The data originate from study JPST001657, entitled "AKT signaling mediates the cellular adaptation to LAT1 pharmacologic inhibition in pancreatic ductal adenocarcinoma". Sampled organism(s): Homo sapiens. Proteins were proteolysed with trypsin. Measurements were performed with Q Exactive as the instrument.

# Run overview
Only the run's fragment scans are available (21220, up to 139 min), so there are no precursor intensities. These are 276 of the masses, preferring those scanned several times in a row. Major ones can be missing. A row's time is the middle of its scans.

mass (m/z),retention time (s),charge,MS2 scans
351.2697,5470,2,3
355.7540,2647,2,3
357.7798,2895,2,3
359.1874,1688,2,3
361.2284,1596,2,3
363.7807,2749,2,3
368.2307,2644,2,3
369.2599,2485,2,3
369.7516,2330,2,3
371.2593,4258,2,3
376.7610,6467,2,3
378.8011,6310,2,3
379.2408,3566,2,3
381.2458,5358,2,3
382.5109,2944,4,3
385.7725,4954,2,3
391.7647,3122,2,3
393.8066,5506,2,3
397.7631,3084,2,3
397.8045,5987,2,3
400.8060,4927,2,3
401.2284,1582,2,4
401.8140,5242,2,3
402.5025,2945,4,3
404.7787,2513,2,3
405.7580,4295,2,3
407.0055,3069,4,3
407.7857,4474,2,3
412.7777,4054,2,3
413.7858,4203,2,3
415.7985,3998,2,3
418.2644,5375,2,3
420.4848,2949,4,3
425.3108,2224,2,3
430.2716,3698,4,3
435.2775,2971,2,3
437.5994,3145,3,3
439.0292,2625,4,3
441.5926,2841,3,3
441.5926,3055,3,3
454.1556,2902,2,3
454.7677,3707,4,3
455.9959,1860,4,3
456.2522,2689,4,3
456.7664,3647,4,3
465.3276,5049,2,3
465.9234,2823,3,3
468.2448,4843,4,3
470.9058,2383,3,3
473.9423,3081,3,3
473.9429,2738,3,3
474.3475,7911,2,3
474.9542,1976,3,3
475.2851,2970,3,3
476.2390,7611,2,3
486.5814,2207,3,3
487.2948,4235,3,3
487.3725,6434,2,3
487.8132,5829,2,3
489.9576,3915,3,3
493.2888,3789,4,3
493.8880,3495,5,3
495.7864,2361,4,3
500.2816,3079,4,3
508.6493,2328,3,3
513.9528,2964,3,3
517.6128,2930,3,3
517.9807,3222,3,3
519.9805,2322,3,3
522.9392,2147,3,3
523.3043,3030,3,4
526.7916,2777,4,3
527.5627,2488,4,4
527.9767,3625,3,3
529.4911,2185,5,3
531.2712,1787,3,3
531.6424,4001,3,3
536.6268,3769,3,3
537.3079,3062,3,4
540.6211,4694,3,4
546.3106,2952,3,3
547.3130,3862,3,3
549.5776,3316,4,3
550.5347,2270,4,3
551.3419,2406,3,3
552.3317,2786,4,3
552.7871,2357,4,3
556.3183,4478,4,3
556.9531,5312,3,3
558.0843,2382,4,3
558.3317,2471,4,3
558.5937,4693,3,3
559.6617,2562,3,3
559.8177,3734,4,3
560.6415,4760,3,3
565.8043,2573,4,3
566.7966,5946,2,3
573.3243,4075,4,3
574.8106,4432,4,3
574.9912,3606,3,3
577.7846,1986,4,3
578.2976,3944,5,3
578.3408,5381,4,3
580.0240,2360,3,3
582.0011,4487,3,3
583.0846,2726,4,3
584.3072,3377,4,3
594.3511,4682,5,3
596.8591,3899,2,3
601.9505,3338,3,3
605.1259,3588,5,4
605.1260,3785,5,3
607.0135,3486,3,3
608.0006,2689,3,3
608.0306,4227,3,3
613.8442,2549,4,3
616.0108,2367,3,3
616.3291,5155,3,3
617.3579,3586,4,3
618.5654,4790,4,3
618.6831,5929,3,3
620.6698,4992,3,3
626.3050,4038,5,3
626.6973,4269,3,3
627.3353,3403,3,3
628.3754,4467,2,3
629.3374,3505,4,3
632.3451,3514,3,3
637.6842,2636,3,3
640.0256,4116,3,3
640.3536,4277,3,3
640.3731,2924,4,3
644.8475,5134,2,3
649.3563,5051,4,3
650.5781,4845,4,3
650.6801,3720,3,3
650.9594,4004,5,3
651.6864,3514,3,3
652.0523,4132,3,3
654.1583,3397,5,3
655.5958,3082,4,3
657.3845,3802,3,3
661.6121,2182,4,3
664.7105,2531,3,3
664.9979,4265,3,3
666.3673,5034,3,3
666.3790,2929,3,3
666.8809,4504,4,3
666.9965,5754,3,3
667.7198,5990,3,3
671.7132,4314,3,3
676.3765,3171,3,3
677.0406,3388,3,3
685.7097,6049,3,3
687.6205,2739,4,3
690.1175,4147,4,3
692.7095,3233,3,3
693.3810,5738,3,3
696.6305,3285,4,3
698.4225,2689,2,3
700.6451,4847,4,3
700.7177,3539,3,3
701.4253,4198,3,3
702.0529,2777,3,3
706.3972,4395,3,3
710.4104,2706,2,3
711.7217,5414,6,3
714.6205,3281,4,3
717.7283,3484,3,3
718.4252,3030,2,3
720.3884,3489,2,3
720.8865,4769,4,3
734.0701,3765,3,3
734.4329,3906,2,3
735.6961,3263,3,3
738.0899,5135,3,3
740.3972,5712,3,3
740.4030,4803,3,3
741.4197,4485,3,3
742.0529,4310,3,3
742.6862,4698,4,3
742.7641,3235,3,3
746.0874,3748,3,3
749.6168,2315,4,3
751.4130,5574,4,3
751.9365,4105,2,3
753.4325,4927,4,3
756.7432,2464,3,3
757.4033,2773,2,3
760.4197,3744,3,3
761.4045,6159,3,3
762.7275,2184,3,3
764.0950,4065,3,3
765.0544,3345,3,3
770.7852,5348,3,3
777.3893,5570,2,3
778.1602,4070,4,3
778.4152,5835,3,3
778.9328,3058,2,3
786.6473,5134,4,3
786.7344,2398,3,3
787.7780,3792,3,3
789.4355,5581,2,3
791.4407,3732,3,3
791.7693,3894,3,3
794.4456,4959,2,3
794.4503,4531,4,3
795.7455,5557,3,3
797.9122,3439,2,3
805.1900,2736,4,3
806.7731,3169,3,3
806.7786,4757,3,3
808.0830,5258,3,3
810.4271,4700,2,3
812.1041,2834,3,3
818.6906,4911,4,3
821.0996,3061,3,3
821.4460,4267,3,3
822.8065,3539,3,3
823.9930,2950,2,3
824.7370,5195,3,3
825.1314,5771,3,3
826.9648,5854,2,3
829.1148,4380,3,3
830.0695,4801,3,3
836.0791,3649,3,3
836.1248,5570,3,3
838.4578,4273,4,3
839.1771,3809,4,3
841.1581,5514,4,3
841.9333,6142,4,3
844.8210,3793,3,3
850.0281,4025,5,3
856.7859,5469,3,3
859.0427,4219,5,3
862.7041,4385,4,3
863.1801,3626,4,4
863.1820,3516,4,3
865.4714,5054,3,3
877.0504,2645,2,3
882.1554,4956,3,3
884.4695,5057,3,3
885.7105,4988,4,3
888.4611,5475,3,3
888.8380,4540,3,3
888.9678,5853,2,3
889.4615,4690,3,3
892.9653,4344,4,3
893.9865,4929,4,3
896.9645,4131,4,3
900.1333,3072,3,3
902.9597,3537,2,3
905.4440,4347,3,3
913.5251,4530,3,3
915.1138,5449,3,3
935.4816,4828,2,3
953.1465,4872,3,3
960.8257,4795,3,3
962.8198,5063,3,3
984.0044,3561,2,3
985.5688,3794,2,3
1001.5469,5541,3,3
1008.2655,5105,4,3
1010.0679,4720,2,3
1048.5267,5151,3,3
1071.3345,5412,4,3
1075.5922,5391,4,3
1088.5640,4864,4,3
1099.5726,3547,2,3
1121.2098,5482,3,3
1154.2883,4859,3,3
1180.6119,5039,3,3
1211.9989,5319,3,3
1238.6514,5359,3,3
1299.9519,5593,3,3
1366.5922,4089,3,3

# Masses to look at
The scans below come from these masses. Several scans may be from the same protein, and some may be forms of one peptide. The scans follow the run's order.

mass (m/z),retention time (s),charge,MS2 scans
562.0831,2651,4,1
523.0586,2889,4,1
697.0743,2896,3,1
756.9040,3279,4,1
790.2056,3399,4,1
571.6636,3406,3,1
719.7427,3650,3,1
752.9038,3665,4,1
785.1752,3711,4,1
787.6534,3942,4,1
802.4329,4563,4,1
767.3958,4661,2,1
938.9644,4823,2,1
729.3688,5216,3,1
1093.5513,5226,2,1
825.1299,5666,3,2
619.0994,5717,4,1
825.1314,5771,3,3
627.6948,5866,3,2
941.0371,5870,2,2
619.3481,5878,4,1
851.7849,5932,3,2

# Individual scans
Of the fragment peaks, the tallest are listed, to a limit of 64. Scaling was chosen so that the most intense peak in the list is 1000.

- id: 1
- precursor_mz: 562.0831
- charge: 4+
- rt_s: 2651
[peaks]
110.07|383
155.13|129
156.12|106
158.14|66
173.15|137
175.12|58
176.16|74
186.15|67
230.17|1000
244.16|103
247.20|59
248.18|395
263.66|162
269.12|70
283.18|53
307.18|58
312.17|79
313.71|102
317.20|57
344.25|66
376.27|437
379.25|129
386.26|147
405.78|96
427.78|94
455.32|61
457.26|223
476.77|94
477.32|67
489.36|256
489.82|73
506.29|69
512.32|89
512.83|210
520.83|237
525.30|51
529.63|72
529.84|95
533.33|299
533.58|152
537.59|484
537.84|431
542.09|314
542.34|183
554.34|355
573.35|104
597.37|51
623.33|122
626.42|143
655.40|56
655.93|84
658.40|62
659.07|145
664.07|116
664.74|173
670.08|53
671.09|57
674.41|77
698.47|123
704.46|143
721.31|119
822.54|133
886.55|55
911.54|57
Proposed sequence: (tmt)-RLK(tmt)S(ph)DERPVHIK(tmt) (confident)
Interpreted peaks: intact tag (230.17); p-H3PO4++++ (537.59); y1 (376.27); p-H3PO4++++ isotope (537.84); immonium H (110.07); y7++ (554.34); y2 (489.36); b5-H3PO4++ (520.83); y3 (626.42); y5 (822.54); y3++ (313.71); y6++ (489.82)

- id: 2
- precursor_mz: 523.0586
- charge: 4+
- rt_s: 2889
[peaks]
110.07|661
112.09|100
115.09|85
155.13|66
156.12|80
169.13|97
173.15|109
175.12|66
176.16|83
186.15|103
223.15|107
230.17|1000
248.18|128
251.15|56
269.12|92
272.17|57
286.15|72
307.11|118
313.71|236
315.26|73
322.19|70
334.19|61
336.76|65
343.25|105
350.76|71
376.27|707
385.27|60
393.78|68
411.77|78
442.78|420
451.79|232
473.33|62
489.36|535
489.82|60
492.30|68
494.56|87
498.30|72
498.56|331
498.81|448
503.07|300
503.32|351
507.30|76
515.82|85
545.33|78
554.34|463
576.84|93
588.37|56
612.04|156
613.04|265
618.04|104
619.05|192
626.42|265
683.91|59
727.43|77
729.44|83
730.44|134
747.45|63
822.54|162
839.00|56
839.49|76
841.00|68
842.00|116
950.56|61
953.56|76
Relative to scan 1, the neutral mass is about 156.10 Da lighter. Shared peaks include scan 1's y1, y2, y3, y3++, y5, y6++ and y7++.
Proposed sequence: (tmt)-LK(tmt)S(ph)DERPVHIK(tmt) (confident)
Interpreted peaks: intact tag (230.17); y1 (376.27); immonium H (110.07); y2 (489.36); y7++ (554.34); p-H3PO4++++ isotope (498.81); b4-H3PO4++ (442.78); p-H3PO4++++ (498.56); y3 (626.42); y3++ (313.71); y5 (822.54); int. HI-CO (223.15); b1 (343.25); immonium R-NH3 (112.09); y7-H2O++ (545.33); y5++ (411.77); b5-H3PO4++ (507.30); a1 (315.26); int. ER (286.15); b2++ (350.76); int. PVH (334.19); y6++ (489.82); b3-H3PO4++ (385.27); int. HI (251.15)

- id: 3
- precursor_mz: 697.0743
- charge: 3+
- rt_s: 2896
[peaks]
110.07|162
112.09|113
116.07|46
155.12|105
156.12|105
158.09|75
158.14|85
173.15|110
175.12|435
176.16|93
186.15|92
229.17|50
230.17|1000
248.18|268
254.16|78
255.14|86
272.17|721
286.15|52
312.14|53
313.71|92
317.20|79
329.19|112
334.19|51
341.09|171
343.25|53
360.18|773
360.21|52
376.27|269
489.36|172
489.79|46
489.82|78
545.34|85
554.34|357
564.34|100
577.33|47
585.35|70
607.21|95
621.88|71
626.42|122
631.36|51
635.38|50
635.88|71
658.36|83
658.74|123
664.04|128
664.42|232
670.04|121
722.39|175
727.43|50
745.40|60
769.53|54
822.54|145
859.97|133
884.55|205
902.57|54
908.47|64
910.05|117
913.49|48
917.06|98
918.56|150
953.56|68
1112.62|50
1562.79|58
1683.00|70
Same neutral mass as scan 2, in a different charge state and at about the same time. Recurring here: scan 2's b1, y1, y2, y3, y3++, y5, y6++ and y7++.
Proposed sequence: (tmt)-LK(tmt)S(ph)DERPVHIK(tmt) (confident)
Interpreted peaks: intact tag (230.17); y7++ (554.34); y1 (376.27); p-H3PO4+++ (664.42); b4-H3PO4 (884.55); y2 (489.36); immonium H (110.07); y5 (822.54); y3 (626.42); immonium R-NH3 (112.09); y3++ (313.71); y7-H2O++ (545.34); y6++ (489.82); b6-H3PO4++ (585.35); b3-H3PO4 (769.53); b1 (343.25); int. PVH (334.19)

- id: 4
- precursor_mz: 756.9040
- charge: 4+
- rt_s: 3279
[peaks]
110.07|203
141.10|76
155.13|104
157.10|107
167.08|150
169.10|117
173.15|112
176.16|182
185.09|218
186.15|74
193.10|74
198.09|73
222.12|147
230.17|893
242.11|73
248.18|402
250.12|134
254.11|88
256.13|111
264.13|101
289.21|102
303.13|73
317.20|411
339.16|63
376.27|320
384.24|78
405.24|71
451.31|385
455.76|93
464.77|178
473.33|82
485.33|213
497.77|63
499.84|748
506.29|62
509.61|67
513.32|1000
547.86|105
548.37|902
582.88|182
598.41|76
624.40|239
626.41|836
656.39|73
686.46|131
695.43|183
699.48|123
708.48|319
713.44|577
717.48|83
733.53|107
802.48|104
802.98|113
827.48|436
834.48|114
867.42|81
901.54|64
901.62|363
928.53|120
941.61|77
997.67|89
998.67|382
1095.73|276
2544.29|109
Proposed sequence: (tmt)-SPVLSNTTTEPASTM(ox)S(ph)PPPAK(tmt)K(tmt) (confident)
Interpreted peaks: b3 (513.32); y6++ (548.37); intact tag (230.17); b4 (626.41); y5++ (499.84); b5 (713.44); b6 (827.48); b1 (317.20); y4++ (451.31); y5 (998.67); y4 (901.62); y1 (376.27); y6 (1095.73); a3 (485.33); b5-H2O (695.43); y7-H3PO4++ (582.88); b7 (928.53); int. PA (169.10); y12-H3PO4++ (834.48); int. PAS (256.13); y2 (733.53); a1 (289.21); int. PA-CO (141.10); a4 (598.41); int. SNT (303.13); y8-H3PO4++ (656.39)

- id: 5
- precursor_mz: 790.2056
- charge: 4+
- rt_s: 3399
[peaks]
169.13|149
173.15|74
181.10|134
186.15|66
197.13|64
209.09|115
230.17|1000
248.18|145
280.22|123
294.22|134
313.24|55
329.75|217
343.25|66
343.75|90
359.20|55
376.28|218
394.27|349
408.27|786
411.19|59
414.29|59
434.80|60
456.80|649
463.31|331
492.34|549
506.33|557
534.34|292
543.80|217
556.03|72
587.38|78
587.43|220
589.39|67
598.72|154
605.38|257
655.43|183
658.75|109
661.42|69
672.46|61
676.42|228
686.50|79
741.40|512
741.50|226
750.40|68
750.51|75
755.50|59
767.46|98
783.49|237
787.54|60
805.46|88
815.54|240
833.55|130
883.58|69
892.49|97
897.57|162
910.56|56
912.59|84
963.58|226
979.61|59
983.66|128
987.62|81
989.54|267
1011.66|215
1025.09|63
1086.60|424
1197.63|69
Proposed sequence: (tmt)-K(tmt)VEPVPVTK(tmt)QPT(ph)PPSEAAASK(tmt) (confident)
Interpreted peaks: intact tag (230.17); b3++ (408.27); b4++ (456.80); b5++ (506.33); y9 (1086.60); y2 (463.31); y3 (534.34); y8 (989.54); y4 (605.38); b3 (815.54); int. PVTK(tmt)Q (783.49); y5 (676.42); b1 (587.43); y1 (376.28); y9++ (543.80); b5 (1011.66); int. PVTK(tmt) (655.43); b10++ (897.57); b10+++ (598.72); int. PV-CO (169.13); b1++ (294.22); b9++ (833.55); a5 (983.66); y7 (892.49); b2++ (343.75); y6 (805.46); b4 (912.59); b12-H3PO4++ (987.62); b2 (686.50); y4-H2O (587.38); b9+++ (556.03); int. PV (197.13); y16-H3PO4++ (1025.09); a3 (787.54); int. PPSE (411.19)

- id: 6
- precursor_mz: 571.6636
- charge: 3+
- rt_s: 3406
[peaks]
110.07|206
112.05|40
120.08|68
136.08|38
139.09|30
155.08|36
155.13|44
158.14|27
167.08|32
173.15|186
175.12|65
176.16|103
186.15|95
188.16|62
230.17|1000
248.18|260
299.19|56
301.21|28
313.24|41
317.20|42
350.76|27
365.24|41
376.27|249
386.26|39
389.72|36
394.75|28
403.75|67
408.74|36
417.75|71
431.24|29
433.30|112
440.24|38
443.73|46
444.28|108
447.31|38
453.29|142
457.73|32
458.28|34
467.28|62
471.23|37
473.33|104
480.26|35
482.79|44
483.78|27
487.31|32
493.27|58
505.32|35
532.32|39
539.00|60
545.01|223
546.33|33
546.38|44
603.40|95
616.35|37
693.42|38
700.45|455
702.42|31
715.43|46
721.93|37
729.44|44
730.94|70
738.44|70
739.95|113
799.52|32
Proposed sequence: (tmt)-S(ph)C(cam)K(tmt)VPGLGK(tmt) (confident)
Interpreted peaks: intact tag (230.17); y5 (700.45); y1 (376.27); y2 (433.30); y4 (603.40); p-H3PO4+++ (539.00); y3 (546.38); b3-H3PO4++ (408.74); b4-H3PO4++ (458.28); y6 (799.52); b3++ (457.73)

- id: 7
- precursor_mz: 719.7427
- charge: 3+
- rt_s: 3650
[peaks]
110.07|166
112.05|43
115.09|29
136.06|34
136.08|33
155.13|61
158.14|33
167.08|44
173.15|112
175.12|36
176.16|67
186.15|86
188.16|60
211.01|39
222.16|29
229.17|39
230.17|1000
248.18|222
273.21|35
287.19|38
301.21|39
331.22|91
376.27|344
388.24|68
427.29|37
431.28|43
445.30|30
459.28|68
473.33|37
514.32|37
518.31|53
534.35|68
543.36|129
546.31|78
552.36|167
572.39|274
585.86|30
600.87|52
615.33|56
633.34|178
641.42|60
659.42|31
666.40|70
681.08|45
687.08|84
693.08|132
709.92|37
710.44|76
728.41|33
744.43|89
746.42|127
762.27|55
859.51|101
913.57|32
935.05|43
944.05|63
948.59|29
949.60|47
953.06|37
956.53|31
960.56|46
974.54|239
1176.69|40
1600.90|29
Proposed sequence: (tmt)-TGASSLLN(deam)K(tmt)S(ph)SPVK(tmt) (probable)
Interpreted peaks: intact tag (230.17); y1 (376.27); y3 (572.39); b8 (974.54); b5 (633.34); y6-H3PO4++ (543.36); b6 (746.42); b7 (859.51); b1 (331.22); b11-H3PO4++ (744.43); p-H3PO4+++ (687.08); b4 (546.31); b9++ (666.40); b2 (388.24); b3 (459.28); y4-H2O (641.42); b5-H2O (615.33); a4 (518.31); y7-H3PO4++ (600.87); a3 (431.28); b6-H2O (728.41); b8-H2O (956.53); y4 (659.42)

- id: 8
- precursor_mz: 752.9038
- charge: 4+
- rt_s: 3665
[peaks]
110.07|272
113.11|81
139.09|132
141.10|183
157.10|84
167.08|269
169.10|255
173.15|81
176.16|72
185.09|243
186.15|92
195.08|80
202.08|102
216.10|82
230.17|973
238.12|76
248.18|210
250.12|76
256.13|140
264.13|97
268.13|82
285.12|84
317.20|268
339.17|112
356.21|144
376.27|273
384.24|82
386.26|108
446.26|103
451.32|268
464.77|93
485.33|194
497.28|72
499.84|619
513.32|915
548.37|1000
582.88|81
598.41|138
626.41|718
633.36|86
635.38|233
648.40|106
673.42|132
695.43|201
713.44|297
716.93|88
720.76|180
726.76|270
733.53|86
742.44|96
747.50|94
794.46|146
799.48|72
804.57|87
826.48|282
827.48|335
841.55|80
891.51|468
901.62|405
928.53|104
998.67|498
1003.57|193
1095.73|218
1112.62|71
Against scan 4, the neutral mass is about 16.00 Da lighter. The peaks in common include that scan's y1, y2, y4, y4++, y5, y5++, y6 and y6++.
Proposed sequence: (tmt)-SPVLSNTTTEPASTMS(ph)PPPAK(tmt)K(tmt) (confident)
Interpreted peaks: y6++ (548.37); intact tag (230.17); b3 (513.32); b4 (626.41); y5++ (499.84); y5 (998.67); y4 (901.62); b6 (827.48); b5 (713.44); y12-H3PO4++ (826.48); y1 (376.27); b1 (317.20); y4++ (451.32); int. PA (169.10); y6 (1095.73); b5-H2O (695.43); a3 (485.33); int. PA-CO (141.10); int. PAS (256.13); a4 (598.41); a2 (386.26); y8-H3PO4++ (648.40); b7 (928.53); int. SN (202.08); y10-H3PO4++ (742.44); y3 (804.57); y2 (733.53); int. NT (216.10); y7-H3PO4++ (582.88); int. PAS-H2O (238.12); a6 (799.48); b9-H2O (1112.62)

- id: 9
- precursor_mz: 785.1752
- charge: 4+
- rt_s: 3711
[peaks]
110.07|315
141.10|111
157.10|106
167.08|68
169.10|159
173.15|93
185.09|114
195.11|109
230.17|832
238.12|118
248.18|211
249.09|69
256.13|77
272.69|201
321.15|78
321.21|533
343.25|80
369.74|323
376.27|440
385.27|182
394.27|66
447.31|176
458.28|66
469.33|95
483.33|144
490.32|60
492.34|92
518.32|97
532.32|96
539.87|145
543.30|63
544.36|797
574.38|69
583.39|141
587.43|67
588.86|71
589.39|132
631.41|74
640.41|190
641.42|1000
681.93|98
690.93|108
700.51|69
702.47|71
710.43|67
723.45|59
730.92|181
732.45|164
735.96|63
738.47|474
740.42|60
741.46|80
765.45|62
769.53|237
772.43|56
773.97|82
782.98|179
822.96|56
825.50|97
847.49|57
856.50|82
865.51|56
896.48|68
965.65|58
Proposed sequence: (tmt)-LK(tmt)S(ph)PVLSNTTTEPASTM(ox)SPPPAK(tmt) (confident)
Interpreted peaks: y4 (641.42); intact tag (230.17); y3 (544.36); y4++ (321.21); y5 (738.47); y1 (376.27); y5++ (369.74); b3-H3PO4 (769.53); y3++ (272.69); b8-H3PO4++ (640.41); b3-H3PO4++ (385.27); b9-H2O++ (730.92); y2 (447.31); int. PA (169.10); b6-H3PO4++ (539.87); b5-H3PO4++ (483.33); b7-H3PO4++ (583.39); int. PAS-H2O (238.12); int. SP (185.09); int. PA-CO (141.10); int. PP (195.11); b9-H3PO4++ (690.93); int. SP-CO (157.10); y6 (825.50); b5++ (532.32); b12-H3PO4++ (856.50); b10-H3PO4++ (741.46); b1 (343.25); int. PAS (256.13); b6++ (588.86); int. TM(ox) (249.09); b2 (700.51); b12-H2O++ (896.48); int. SP-H2O (167.08); b5-H3PO4 (965.65)

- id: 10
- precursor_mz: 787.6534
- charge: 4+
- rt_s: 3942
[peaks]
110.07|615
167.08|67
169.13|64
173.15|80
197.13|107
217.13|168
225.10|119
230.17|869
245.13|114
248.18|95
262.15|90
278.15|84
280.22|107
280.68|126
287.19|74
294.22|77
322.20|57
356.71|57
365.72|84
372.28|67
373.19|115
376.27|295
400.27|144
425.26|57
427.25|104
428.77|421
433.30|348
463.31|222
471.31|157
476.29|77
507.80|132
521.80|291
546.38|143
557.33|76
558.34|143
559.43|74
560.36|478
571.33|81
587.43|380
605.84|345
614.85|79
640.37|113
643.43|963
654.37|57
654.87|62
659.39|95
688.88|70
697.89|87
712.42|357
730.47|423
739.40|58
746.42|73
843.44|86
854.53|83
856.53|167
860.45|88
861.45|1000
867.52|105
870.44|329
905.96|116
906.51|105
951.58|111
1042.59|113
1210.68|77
Proposed sequence: (tmt)-K(tmt)PGDGEVS(ph)PSTEDAPFQHSPLGK(tmt) (confident)
Interpreted peaks: y4 (643.43); intact tag (230.17); immonium H (110.07); y5 (730.47); b4++ (428.77); b1 (587.43); y2 (433.30); b8-H3PO4++ (605.84); b13-H3PO4++ (870.44); y1 (376.27); b6++ (521.80); int. PF-CO (217.13); b4 (856.53); y3 (546.38); int. HS (225.10); b14-H3PO4++ (905.96); int. PFQ (373.19); int. PF (245.13); b6 (1042.59); y6 (867.52); b10-H3PO4++ (697.89); b7++ (571.33); b1++ (294.22); b8-H3PO4 (1210.68); a1 (559.43); b9-H3PO4++ isotope (654.87); y6-H2O++ (425.26); b9-H3PO4++ (654.37)

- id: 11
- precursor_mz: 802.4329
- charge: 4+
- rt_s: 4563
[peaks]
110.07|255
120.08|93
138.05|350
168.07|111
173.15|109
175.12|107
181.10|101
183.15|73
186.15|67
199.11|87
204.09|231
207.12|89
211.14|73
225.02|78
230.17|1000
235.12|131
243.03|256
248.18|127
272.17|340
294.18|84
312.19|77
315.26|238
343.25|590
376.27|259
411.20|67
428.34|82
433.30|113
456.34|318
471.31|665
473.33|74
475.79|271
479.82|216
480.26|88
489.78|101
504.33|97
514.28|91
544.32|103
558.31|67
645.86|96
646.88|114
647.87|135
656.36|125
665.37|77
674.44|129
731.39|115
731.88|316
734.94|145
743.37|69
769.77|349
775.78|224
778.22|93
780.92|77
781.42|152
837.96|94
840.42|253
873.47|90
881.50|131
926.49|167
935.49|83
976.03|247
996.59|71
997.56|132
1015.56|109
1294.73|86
Proposed sequence: (tmt)-LQPPFS(ph)PHPTLLSSTPK(tmt)PPGTSEPR (probable)
Interpreted peaks: intact tag (230.17); b2 (471.31); b1 (343.25); y2 (272.17); immonium H (110.07); y8 (840.42); a1 (315.26); y10++ (647.87); y17++ (997.56); b6-H3PO4 (881.50); y1 (175.12); immonium F (120.08); b20+++ (873.47); y10 (1294.73); int. PTL-H2O (294.18); int. PTL (312.19); y17+++ (665.37); y7 (743.37); b8-H3PO4++ (558.31)

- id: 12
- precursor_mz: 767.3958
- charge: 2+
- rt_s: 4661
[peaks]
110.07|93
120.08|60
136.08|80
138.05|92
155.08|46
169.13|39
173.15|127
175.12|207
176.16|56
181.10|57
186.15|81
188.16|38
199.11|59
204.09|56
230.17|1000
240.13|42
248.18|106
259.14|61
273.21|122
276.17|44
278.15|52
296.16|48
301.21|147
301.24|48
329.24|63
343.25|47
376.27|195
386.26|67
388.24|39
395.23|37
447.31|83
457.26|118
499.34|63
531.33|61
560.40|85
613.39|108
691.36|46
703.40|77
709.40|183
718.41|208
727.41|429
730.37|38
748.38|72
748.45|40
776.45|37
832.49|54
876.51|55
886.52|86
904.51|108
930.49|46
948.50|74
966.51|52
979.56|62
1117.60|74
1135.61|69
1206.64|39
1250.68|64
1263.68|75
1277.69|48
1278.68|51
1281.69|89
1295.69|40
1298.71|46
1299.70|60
Proposed sequence: (tmt)-ASS(ph)FSGISVLTR (confident)
Interpreted peaks: intact tag (230.17); p-H3PO4++ (718.41); y1 (175.12); b1 (301.21); a1 (273.21); b3-H3PO4 (457.26); b8-H3PO4 (948.50); b6-H3PO4 (748.38); y11-H3PO4 (1135.61); y9 (979.56); y2-NH3 (259.14); immonium F (120.08); y8 (832.49); b5-H3PO4 (691.36); y2 (276.17); b2 (388.24)

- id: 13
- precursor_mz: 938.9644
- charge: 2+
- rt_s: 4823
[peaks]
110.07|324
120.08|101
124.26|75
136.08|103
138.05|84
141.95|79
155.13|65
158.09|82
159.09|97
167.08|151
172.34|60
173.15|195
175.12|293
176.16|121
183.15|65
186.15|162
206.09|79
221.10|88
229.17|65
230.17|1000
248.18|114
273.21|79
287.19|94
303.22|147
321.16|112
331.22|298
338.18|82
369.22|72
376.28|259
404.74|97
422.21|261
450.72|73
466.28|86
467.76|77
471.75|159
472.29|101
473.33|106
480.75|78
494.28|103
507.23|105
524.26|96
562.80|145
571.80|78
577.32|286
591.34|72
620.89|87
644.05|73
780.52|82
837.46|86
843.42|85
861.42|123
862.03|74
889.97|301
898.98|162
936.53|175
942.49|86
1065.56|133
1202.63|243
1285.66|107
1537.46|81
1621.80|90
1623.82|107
Proposed sequence: (tmt)-TYT(ph)HEVVTLWYR (confident)
Interpreted peaks: intact tag (230.17); immonium H (110.07); p-H3PO4++ (889.97); b1 (331.22); y1 (175.12); b3-H3PO4 (577.32); y9 (1202.63); y7 (936.53); b6-H3PO4++ (471.75); a1 (303.22); y8 (1065.56); y2-NH3 (321.16); y10-H3PO4 (1285.66); y3-NH3 (507.23); b2 (494.28); immonium Y (136.08); immonium W (159.09); y3 (524.26); b6-H3PO4 (942.49); y6 (837.46); a2 (466.28); b5-H3PO4 (843.42); y1-NH3 (158.09); y2 (338.18); b8-H3PO4++ (571.80)

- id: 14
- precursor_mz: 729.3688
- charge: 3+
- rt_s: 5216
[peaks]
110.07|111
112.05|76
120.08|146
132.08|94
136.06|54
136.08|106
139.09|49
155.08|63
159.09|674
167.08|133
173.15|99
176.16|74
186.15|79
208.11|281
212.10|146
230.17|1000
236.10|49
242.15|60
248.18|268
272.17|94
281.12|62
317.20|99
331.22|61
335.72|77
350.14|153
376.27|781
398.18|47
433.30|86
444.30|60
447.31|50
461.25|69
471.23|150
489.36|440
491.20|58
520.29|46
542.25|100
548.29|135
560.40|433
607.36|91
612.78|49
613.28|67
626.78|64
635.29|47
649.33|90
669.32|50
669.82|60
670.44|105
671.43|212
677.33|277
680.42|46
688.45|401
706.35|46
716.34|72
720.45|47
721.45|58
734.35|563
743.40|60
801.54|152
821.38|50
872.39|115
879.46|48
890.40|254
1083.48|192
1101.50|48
Proposed sequence: (tmt)-SSGSEGSS(ph)PNWLQALK(tmt) (confident)
Interpreted peaks: intact tag (230.17); y1 (376.27); immonium W (159.09); b6 (734.35); y2 (489.36); y3 (560.40); y4 (688.45); b5 (677.33); b8-H3PO4 (890.40); y4-NH3 (671.43); y5 (801.54); int. PN (212.10); b4 (548.29); y4-H2O (670.44); b1 (317.20); a5 (649.33); b6-H2O (716.34); b3 (461.25); int. LQ (242.15); b7 (821.38); b10-H3PO4 (1101.50); int. PNW (398.18); a4 (520.29); a6 (706.35)

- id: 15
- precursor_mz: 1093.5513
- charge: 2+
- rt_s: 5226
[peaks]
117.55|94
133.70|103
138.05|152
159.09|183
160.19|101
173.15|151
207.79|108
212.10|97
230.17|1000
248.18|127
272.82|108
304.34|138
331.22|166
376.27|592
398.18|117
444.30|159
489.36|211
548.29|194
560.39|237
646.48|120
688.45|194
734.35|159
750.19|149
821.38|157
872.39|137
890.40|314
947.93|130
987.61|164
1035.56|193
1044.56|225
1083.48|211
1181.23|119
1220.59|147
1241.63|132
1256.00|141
The same neutral mass as scan 14, at another charge and at about the same time. Recurring here: scan 14's b4, b6, b7, y1, y2, y3 and y4.
Proposed sequence: (tmt)-SSGSEGSS(ph)PNWLQALK(tmt) (confident)
Interpreted peaks: intact tag (230.17); y1 (376.27); b8-H3PO4 (890.40); y3 (560.39); p-H3PO4++ (1044.56); y2 (489.36); b4 (548.29); y4 (688.45); immonium W (159.09); y6 (987.61); b6 (734.35); b7 (821.38); int. PNW (398.18)

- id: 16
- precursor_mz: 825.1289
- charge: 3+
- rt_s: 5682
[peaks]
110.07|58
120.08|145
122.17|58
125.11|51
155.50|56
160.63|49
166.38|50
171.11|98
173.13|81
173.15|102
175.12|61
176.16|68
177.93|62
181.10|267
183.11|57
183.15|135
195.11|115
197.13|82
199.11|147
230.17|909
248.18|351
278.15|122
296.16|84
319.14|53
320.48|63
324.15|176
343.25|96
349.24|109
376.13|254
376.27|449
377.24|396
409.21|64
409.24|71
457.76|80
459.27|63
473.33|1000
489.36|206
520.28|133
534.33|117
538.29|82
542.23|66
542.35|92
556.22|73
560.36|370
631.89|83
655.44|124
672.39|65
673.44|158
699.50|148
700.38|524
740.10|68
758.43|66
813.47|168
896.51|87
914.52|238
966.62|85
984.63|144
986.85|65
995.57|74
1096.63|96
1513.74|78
Proposed sequence: (tmt)-FPPEITVTPPT(ph)PTLLSPK(tmt) (possible); or (tmt)-FPPEITVT(ph)PPTPTLLSPK(tmt) (unlikely)
The peaks do not settle the modification site.
Interpreted peaks (best match): y2 (473.33); intact tag (230.17); b4 (700.38); y1 (376.27); b1 (377.24); y3 (560.36); int. TP-H2O (181.10); int. PPT(ph) (376.13); b6 (914.52); int. PPE (324.15); b5 (813.47); y4 (673.44); int. TP (199.11); immonium F (120.08); y7 (984.63); y4-H2O (655.44); int. TPP-H2O (278.15); y8-H3PO4++ (534.33); int. PP (195.11); a1 (349.24); int. TP-CO (171.11); b8-H2O (1096.63); y3-H2O (542.35); b6-H2O (896.51); y7-H2O (966.62); int. TPP (296.16); int. PPEIT (538.29); b7-H2O (995.57)

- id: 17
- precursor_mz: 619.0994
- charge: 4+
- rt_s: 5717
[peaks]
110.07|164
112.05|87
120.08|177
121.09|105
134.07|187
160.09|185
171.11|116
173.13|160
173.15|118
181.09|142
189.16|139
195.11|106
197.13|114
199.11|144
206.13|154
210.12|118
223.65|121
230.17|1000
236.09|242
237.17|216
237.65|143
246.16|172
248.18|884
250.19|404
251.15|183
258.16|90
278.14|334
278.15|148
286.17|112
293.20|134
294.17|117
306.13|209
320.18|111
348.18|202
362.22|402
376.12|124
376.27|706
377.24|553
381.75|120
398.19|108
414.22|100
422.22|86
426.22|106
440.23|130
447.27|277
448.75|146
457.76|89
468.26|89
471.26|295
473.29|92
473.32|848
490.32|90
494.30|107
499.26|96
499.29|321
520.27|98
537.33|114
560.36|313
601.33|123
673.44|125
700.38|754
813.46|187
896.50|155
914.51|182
Proposed sequence: (tmt)-FPPEITVT(ph)PPTPTLLSPK(tmt) (possible); or (tmt)-FPPEITVTPPT(ph)PTLLSPK(tmt) (unlikely); or (tmt)-FPPEITVTPPTPT(ph)LLSPK(tmt) (unlikely)
The peaks do not settle the modification site.
Interpreted peaks (best match): intact tag (230.17); y2 (473.32); b4 (700.38); y1 (376.27); b1 (377.24); y3 (560.36); y2++ (237.17); b5 (813.46); b6 (914.51); immonium F (120.08); b6-H2O (896.50); y4 (673.44); int. T(ph)PP (376.12)

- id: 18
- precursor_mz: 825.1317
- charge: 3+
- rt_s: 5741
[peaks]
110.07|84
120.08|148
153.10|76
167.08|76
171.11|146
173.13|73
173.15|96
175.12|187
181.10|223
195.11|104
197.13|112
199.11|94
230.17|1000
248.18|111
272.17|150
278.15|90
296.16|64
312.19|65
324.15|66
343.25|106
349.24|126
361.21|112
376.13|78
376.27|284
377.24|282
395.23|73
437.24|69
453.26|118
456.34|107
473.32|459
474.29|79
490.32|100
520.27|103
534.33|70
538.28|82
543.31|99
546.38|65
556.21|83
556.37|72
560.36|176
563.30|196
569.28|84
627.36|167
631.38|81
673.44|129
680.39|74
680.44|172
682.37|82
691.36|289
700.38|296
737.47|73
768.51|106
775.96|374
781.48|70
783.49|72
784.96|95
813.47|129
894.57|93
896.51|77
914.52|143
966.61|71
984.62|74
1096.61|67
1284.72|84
Proposed sequence: (tmt)-FPPEITVTPPT(ph)PTLLSPK(tmt) (probable); or (tmt)-FPPEITVT(ph)PPTPTLLSPK(tmt) (unlikely)
The peaks do not settle the modification site.
Interpreted peaks (best match): intact tag (230.17); y2 (473.32); b4 (700.38); y1 (376.27); b1 (377.24); y3 (560.36); y3-NH3++ (272.17); immonium F (120.08); b6 (914.52); b5 (813.47); y4 (673.44); a1 (349.24); y5-H2O (768.51); int. TPP-H2O (278.15); int. PPEIT (538.28); b4-H2O (682.37); y10-H3PO4++ (631.38); b2 (474.29); int. PPT(ph) (376.13); b6-H2O (896.51); y7 (984.62); int. VTPP (395.23); y7-H2O (966.61); y8-H3PO4++ (534.33); int. PPEI (437.24); b8-H2O (1096.61); int. PPE (324.15); int. PTL (312.19); int. TPP (296.16)

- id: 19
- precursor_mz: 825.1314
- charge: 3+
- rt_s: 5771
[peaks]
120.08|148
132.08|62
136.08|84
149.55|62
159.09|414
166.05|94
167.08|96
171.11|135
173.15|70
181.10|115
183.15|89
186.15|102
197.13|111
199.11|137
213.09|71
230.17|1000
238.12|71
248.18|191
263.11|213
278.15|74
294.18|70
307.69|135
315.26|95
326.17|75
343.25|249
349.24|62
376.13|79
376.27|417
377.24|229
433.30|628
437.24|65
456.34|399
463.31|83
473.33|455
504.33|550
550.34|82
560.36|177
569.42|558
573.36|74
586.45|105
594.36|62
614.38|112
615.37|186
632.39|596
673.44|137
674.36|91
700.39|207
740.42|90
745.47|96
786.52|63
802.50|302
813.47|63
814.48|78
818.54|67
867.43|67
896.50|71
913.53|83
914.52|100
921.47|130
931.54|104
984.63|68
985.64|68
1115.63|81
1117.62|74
Same precursor as scan 18. A modification may sit on another residue here, which would move the fragments between the two sites. Shared peaks include scan 18's b4, b5, b6, y1, y2, y3, y4 and y7.
Proposed sequence: (tmt)-FPPEITVT(ph)PPTPTLLSPK(tmt) (likely); or (tmt)-FPPEITVTPPT(ph)PTLLSPK(tmt) (unlikely)
The peaks do not settle the modification site.
Interpreted peaks (best match): intact tag (230.17); y2 (473.33); y1 (376.27); b1 (377.24); b4 (700.39); y3 (560.36); immonium F (120.08); y4 (673.44); b6 (914.52); int. T(ph)PP (376.13); b6-H2O (896.50); y7 isotope (985.64); y7 (984.63); int. PPEI (437.24); y5 (786.52); b5 (813.47); a1 (349.24)

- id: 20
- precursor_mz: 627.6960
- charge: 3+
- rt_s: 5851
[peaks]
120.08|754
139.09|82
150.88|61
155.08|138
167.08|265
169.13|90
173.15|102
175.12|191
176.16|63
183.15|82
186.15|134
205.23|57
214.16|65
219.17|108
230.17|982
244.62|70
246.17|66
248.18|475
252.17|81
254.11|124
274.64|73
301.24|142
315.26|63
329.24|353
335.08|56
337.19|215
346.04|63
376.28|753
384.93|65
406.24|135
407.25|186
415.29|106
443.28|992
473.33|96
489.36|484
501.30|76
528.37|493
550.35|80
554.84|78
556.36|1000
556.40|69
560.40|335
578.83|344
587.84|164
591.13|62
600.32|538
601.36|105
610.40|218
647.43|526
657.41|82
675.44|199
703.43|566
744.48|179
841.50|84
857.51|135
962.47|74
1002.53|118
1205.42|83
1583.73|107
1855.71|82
Proposed sequence: (tmt)-VNLFPGLS(ph)PSALK(tmt) (confident)
Interpreted peaks: b3 (556.36); b2 (443.28); intact tag (230.17); immonium F (120.08); y1 (376.28); b4 (703.43); y4 (647.43); a3 (528.37); y2 (489.36); b1 (329.24); y3 (560.40); a4 (675.44); y6-H3PO4++ (407.25); y5 (744.48); a1 (301.24); int. PG (155.08); b6 (857.51); a2 (415.29)

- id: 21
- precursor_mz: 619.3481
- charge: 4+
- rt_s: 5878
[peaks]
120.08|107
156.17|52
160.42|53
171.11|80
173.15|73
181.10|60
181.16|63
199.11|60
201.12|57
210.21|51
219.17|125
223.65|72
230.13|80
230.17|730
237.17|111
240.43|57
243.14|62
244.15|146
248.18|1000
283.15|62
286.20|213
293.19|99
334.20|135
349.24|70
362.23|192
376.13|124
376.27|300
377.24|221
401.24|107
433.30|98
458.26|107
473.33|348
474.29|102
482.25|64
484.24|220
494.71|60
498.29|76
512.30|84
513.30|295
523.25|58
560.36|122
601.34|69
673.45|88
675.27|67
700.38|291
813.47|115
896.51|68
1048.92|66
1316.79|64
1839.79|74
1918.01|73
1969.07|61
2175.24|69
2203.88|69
Proposed sequence: (tmt)-FPPEIT(ph)VTPPTPTLLSPK(tmt) via the M+1 peak (possible); or (tmt)-FPPEITVT(ph)PPTPTLLSPK(tmt) via the M+1 peak (unlikely); or (tmt)-FPPEITVTPPT(ph)PTLLSPK(tmt) via the M+1 peak (unlikely)
The peaks do not settle the modification site.
Interpreted peaks (best match): intact tag (230.17); y2 (473.33); y1 (376.27); b4 (700.38); b1 (377.24); y3 (560.36); b5 (813.47); y2++ (237.17); immonium F (120.08); b2 (474.29); y4 (673.45); a1 (349.24); b6-H3PO4 (896.51)

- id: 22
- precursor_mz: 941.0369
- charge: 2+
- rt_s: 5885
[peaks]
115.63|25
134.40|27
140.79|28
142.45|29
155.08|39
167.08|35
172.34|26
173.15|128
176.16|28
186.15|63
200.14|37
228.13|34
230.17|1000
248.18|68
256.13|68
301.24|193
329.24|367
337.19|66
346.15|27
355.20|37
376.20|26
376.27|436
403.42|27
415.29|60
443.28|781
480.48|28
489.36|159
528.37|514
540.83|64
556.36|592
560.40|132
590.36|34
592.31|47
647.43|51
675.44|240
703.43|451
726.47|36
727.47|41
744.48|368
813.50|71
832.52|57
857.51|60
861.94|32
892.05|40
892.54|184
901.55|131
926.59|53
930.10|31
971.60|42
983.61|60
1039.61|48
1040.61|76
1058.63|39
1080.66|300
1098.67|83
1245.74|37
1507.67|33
Same neutral mass as scan 20, in a different charge state. Shared peaks include scan 20's b3, b4, b6, y1, y2, y3, y4 and y5.
Proposed sequence: (tmt)-VNLFPGLS(ph)PSALK(tmt) (confident)
Interpreted peaks: intact tag (230.17); b2 (443.28); b3 (556.36); a3 (528.37); b4 (703.43); y1 (376.27); y5 (744.48); b1 (329.24); y9-H3PO4 (1080.66); a4 (675.44); a1 (301.24); y2 (489.36); y3 (560.40); y6-H3PO4 (813.50); int. PSA (256.13); y9-H3PO4++ (540.83); b6 (857.51); y8-H3PO4 (983.61); a2 (415.29); y7-H3PO4 (926.59); y4 (647.43); b8-H3PO4 (1039.61); p-H3PO4++ (892.05); int. PG (155.08); int. NL-CO (200.14); y5-H2O (726.47); int. NL (228.13)

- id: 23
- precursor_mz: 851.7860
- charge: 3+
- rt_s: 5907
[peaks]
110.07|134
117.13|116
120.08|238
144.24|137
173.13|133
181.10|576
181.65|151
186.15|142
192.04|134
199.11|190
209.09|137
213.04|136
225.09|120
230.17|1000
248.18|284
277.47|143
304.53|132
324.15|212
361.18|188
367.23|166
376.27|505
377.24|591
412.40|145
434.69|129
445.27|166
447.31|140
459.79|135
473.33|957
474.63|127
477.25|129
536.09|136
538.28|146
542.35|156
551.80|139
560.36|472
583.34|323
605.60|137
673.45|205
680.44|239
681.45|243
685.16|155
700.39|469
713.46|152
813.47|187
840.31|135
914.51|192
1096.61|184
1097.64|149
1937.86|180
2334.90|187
Against scan 18, this peptide measures about 79.96 Da heavier. The peaks in common include that scan's b1, b4, b5, b6, y1, y2, y3 and y4.
Proposed sequence: (tmt)-FPPEITVT(ph)PPT(ph)PTLLSPK(tmt) (likely); or (tmt)-FPPEITVT(ph)PPTPT(ph)LLSPK(tmt) (unlikely)
The peaks do not settle the modification site.
Interpreted peaks (best match): intact tag (230.17); y2 (473.33); b1 (377.24); y1 (376.27); y3 (560.36); b4 (700.39); immonium F (120.08); int. PPE (324.15); y4 (673.45); b6 (914.51); b5 (813.47); b8-H3PO4 (1096.61); y3-H2O (542.35); int. PPEIT (538.28)

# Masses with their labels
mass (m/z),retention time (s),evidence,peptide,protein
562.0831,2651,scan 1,(tmt)-RLK(tmt)S(ph)DERPVHIK(tmt),TRIM33
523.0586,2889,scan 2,(tmt)-LK(tmt)S(ph)DERPVHIK(tmt),TRIM33
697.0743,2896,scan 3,(tmt)-LK(tmt)S(ph)DERPVHIK(tmt),TRIM33
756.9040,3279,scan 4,(tmt)-SPVLSNTTTEPASTM(ox)S(ph)PPPAK(tmt)K(tmt),USP36
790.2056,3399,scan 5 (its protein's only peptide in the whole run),(tmt)-K(tmt)VEPVPVTK(tmt)QPT(ph)PPSEAAASK(tmt),KTN1 (rests on one peptide)
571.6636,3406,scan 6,(tmt)-S(ph)C(cam)K(tmt)VPGLGK(tmt),TNKS1BP1
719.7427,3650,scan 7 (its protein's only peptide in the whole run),(tmt)-TGASSLLN(deam)K(tmt)S(ph)SPVK(tmt),MCM3AP (rests on one peptide)
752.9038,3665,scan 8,(tmt)-SPVLSNTTTEPASTMS(ph)PPPAK(tmt)K(tmt),USP36
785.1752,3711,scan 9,(tmt)-LK(tmt)S(ph)PVLSNTTTEPASTM(ox)SPPPAK(tmt),USP36
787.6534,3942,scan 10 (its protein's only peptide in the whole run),(tmt)-K(tmt)PGDGEVS(ph)PSTEDAPFQHSPLGK(tmt),MCM3AP (rests on one peptide)
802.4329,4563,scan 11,(tmt)-LQPPFS(ph)PHPTLLSSTPK(tmt)PPGTSEPR,USP36
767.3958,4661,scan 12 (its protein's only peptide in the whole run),(tmt)-ASS(ph)FSGISVLTR,R3HDM1 (rests on one peptide)
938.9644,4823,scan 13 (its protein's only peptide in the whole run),(tmt)-TYT(ph)HEVVTLWYR,CDK2 (or a close relative) (rests on one peptide)
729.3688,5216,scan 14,(tmt)-SSGSEGSS(ph)PNWLQALK(tmt),TNKS1BP1
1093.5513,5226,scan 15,(tmt)-SSGSEGSS(ph)PNWLQALK(tmt),TNKS1BP1
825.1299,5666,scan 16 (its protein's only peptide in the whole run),(tmt)-FPPEITVTPPT(ph)PTLLSPK(tmt) (site uncertain),CABIN1 (rests on one peptide)
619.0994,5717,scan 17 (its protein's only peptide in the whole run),(tmt)-FPPEITVT(ph)PPTPTLLSPK(tmt) (site uncertain),CABIN1 (rests on one peptide)
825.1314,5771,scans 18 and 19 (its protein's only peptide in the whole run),(tmt)-FPPEITVTPPT(ph)PTLLSPK(tmt) (site uncertain),CABIN1 (rests on one peptide)
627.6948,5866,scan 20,(tmt)-VNLFPGLS(ph)PSALK(tmt),TNKS1BP1
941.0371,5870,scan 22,(tmt)-VNLFPGLS(ph)PSALK(tmt),TNKS1BP1
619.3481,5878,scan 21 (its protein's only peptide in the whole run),(tmt)-FPPEIT(ph)VTPPTPTLLSPK(tmt) via the M+1 peak (site uncertain),CABIN1 (rests on one peptide)
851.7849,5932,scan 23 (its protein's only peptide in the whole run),(tmt)-FPPEITVT(ph)PPT(ph)PTLLSPK(tmt) (site uncertain),CABIN1 (rests on one peptide)

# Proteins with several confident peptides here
- Scans 1, 2 and 3: 2 peptides of E3 ubiquitin-protein ligase TRIM33 (TRIM33, Q9UPN9). These scans cover residues 1116-1127 of its 1127 residues.
- Scans 4, 8, 9 and 11: 3 peptides of Ubiquitin carboxyl-terminal hydrolase 36 (USP36, Q9P275). These scans cover residues 665-688 and 751-775 of its 1123 residues.
- Scans 6, 14, 15, 20 and 22: 3 peptides of 182 kDa tankyrase-1-binding protein (TNKS1BP1, Q9C0C2). These scans cover residues 1645-1657, 1689-1697 and 1708-1723 of its 1729 residues.
- Scans 7 and 10: 2 peptides of Germinal-center associated nuclear protein (MCM3AP, O60318). These scans cover residues 520-542 and 547-560 of its 1980 residues.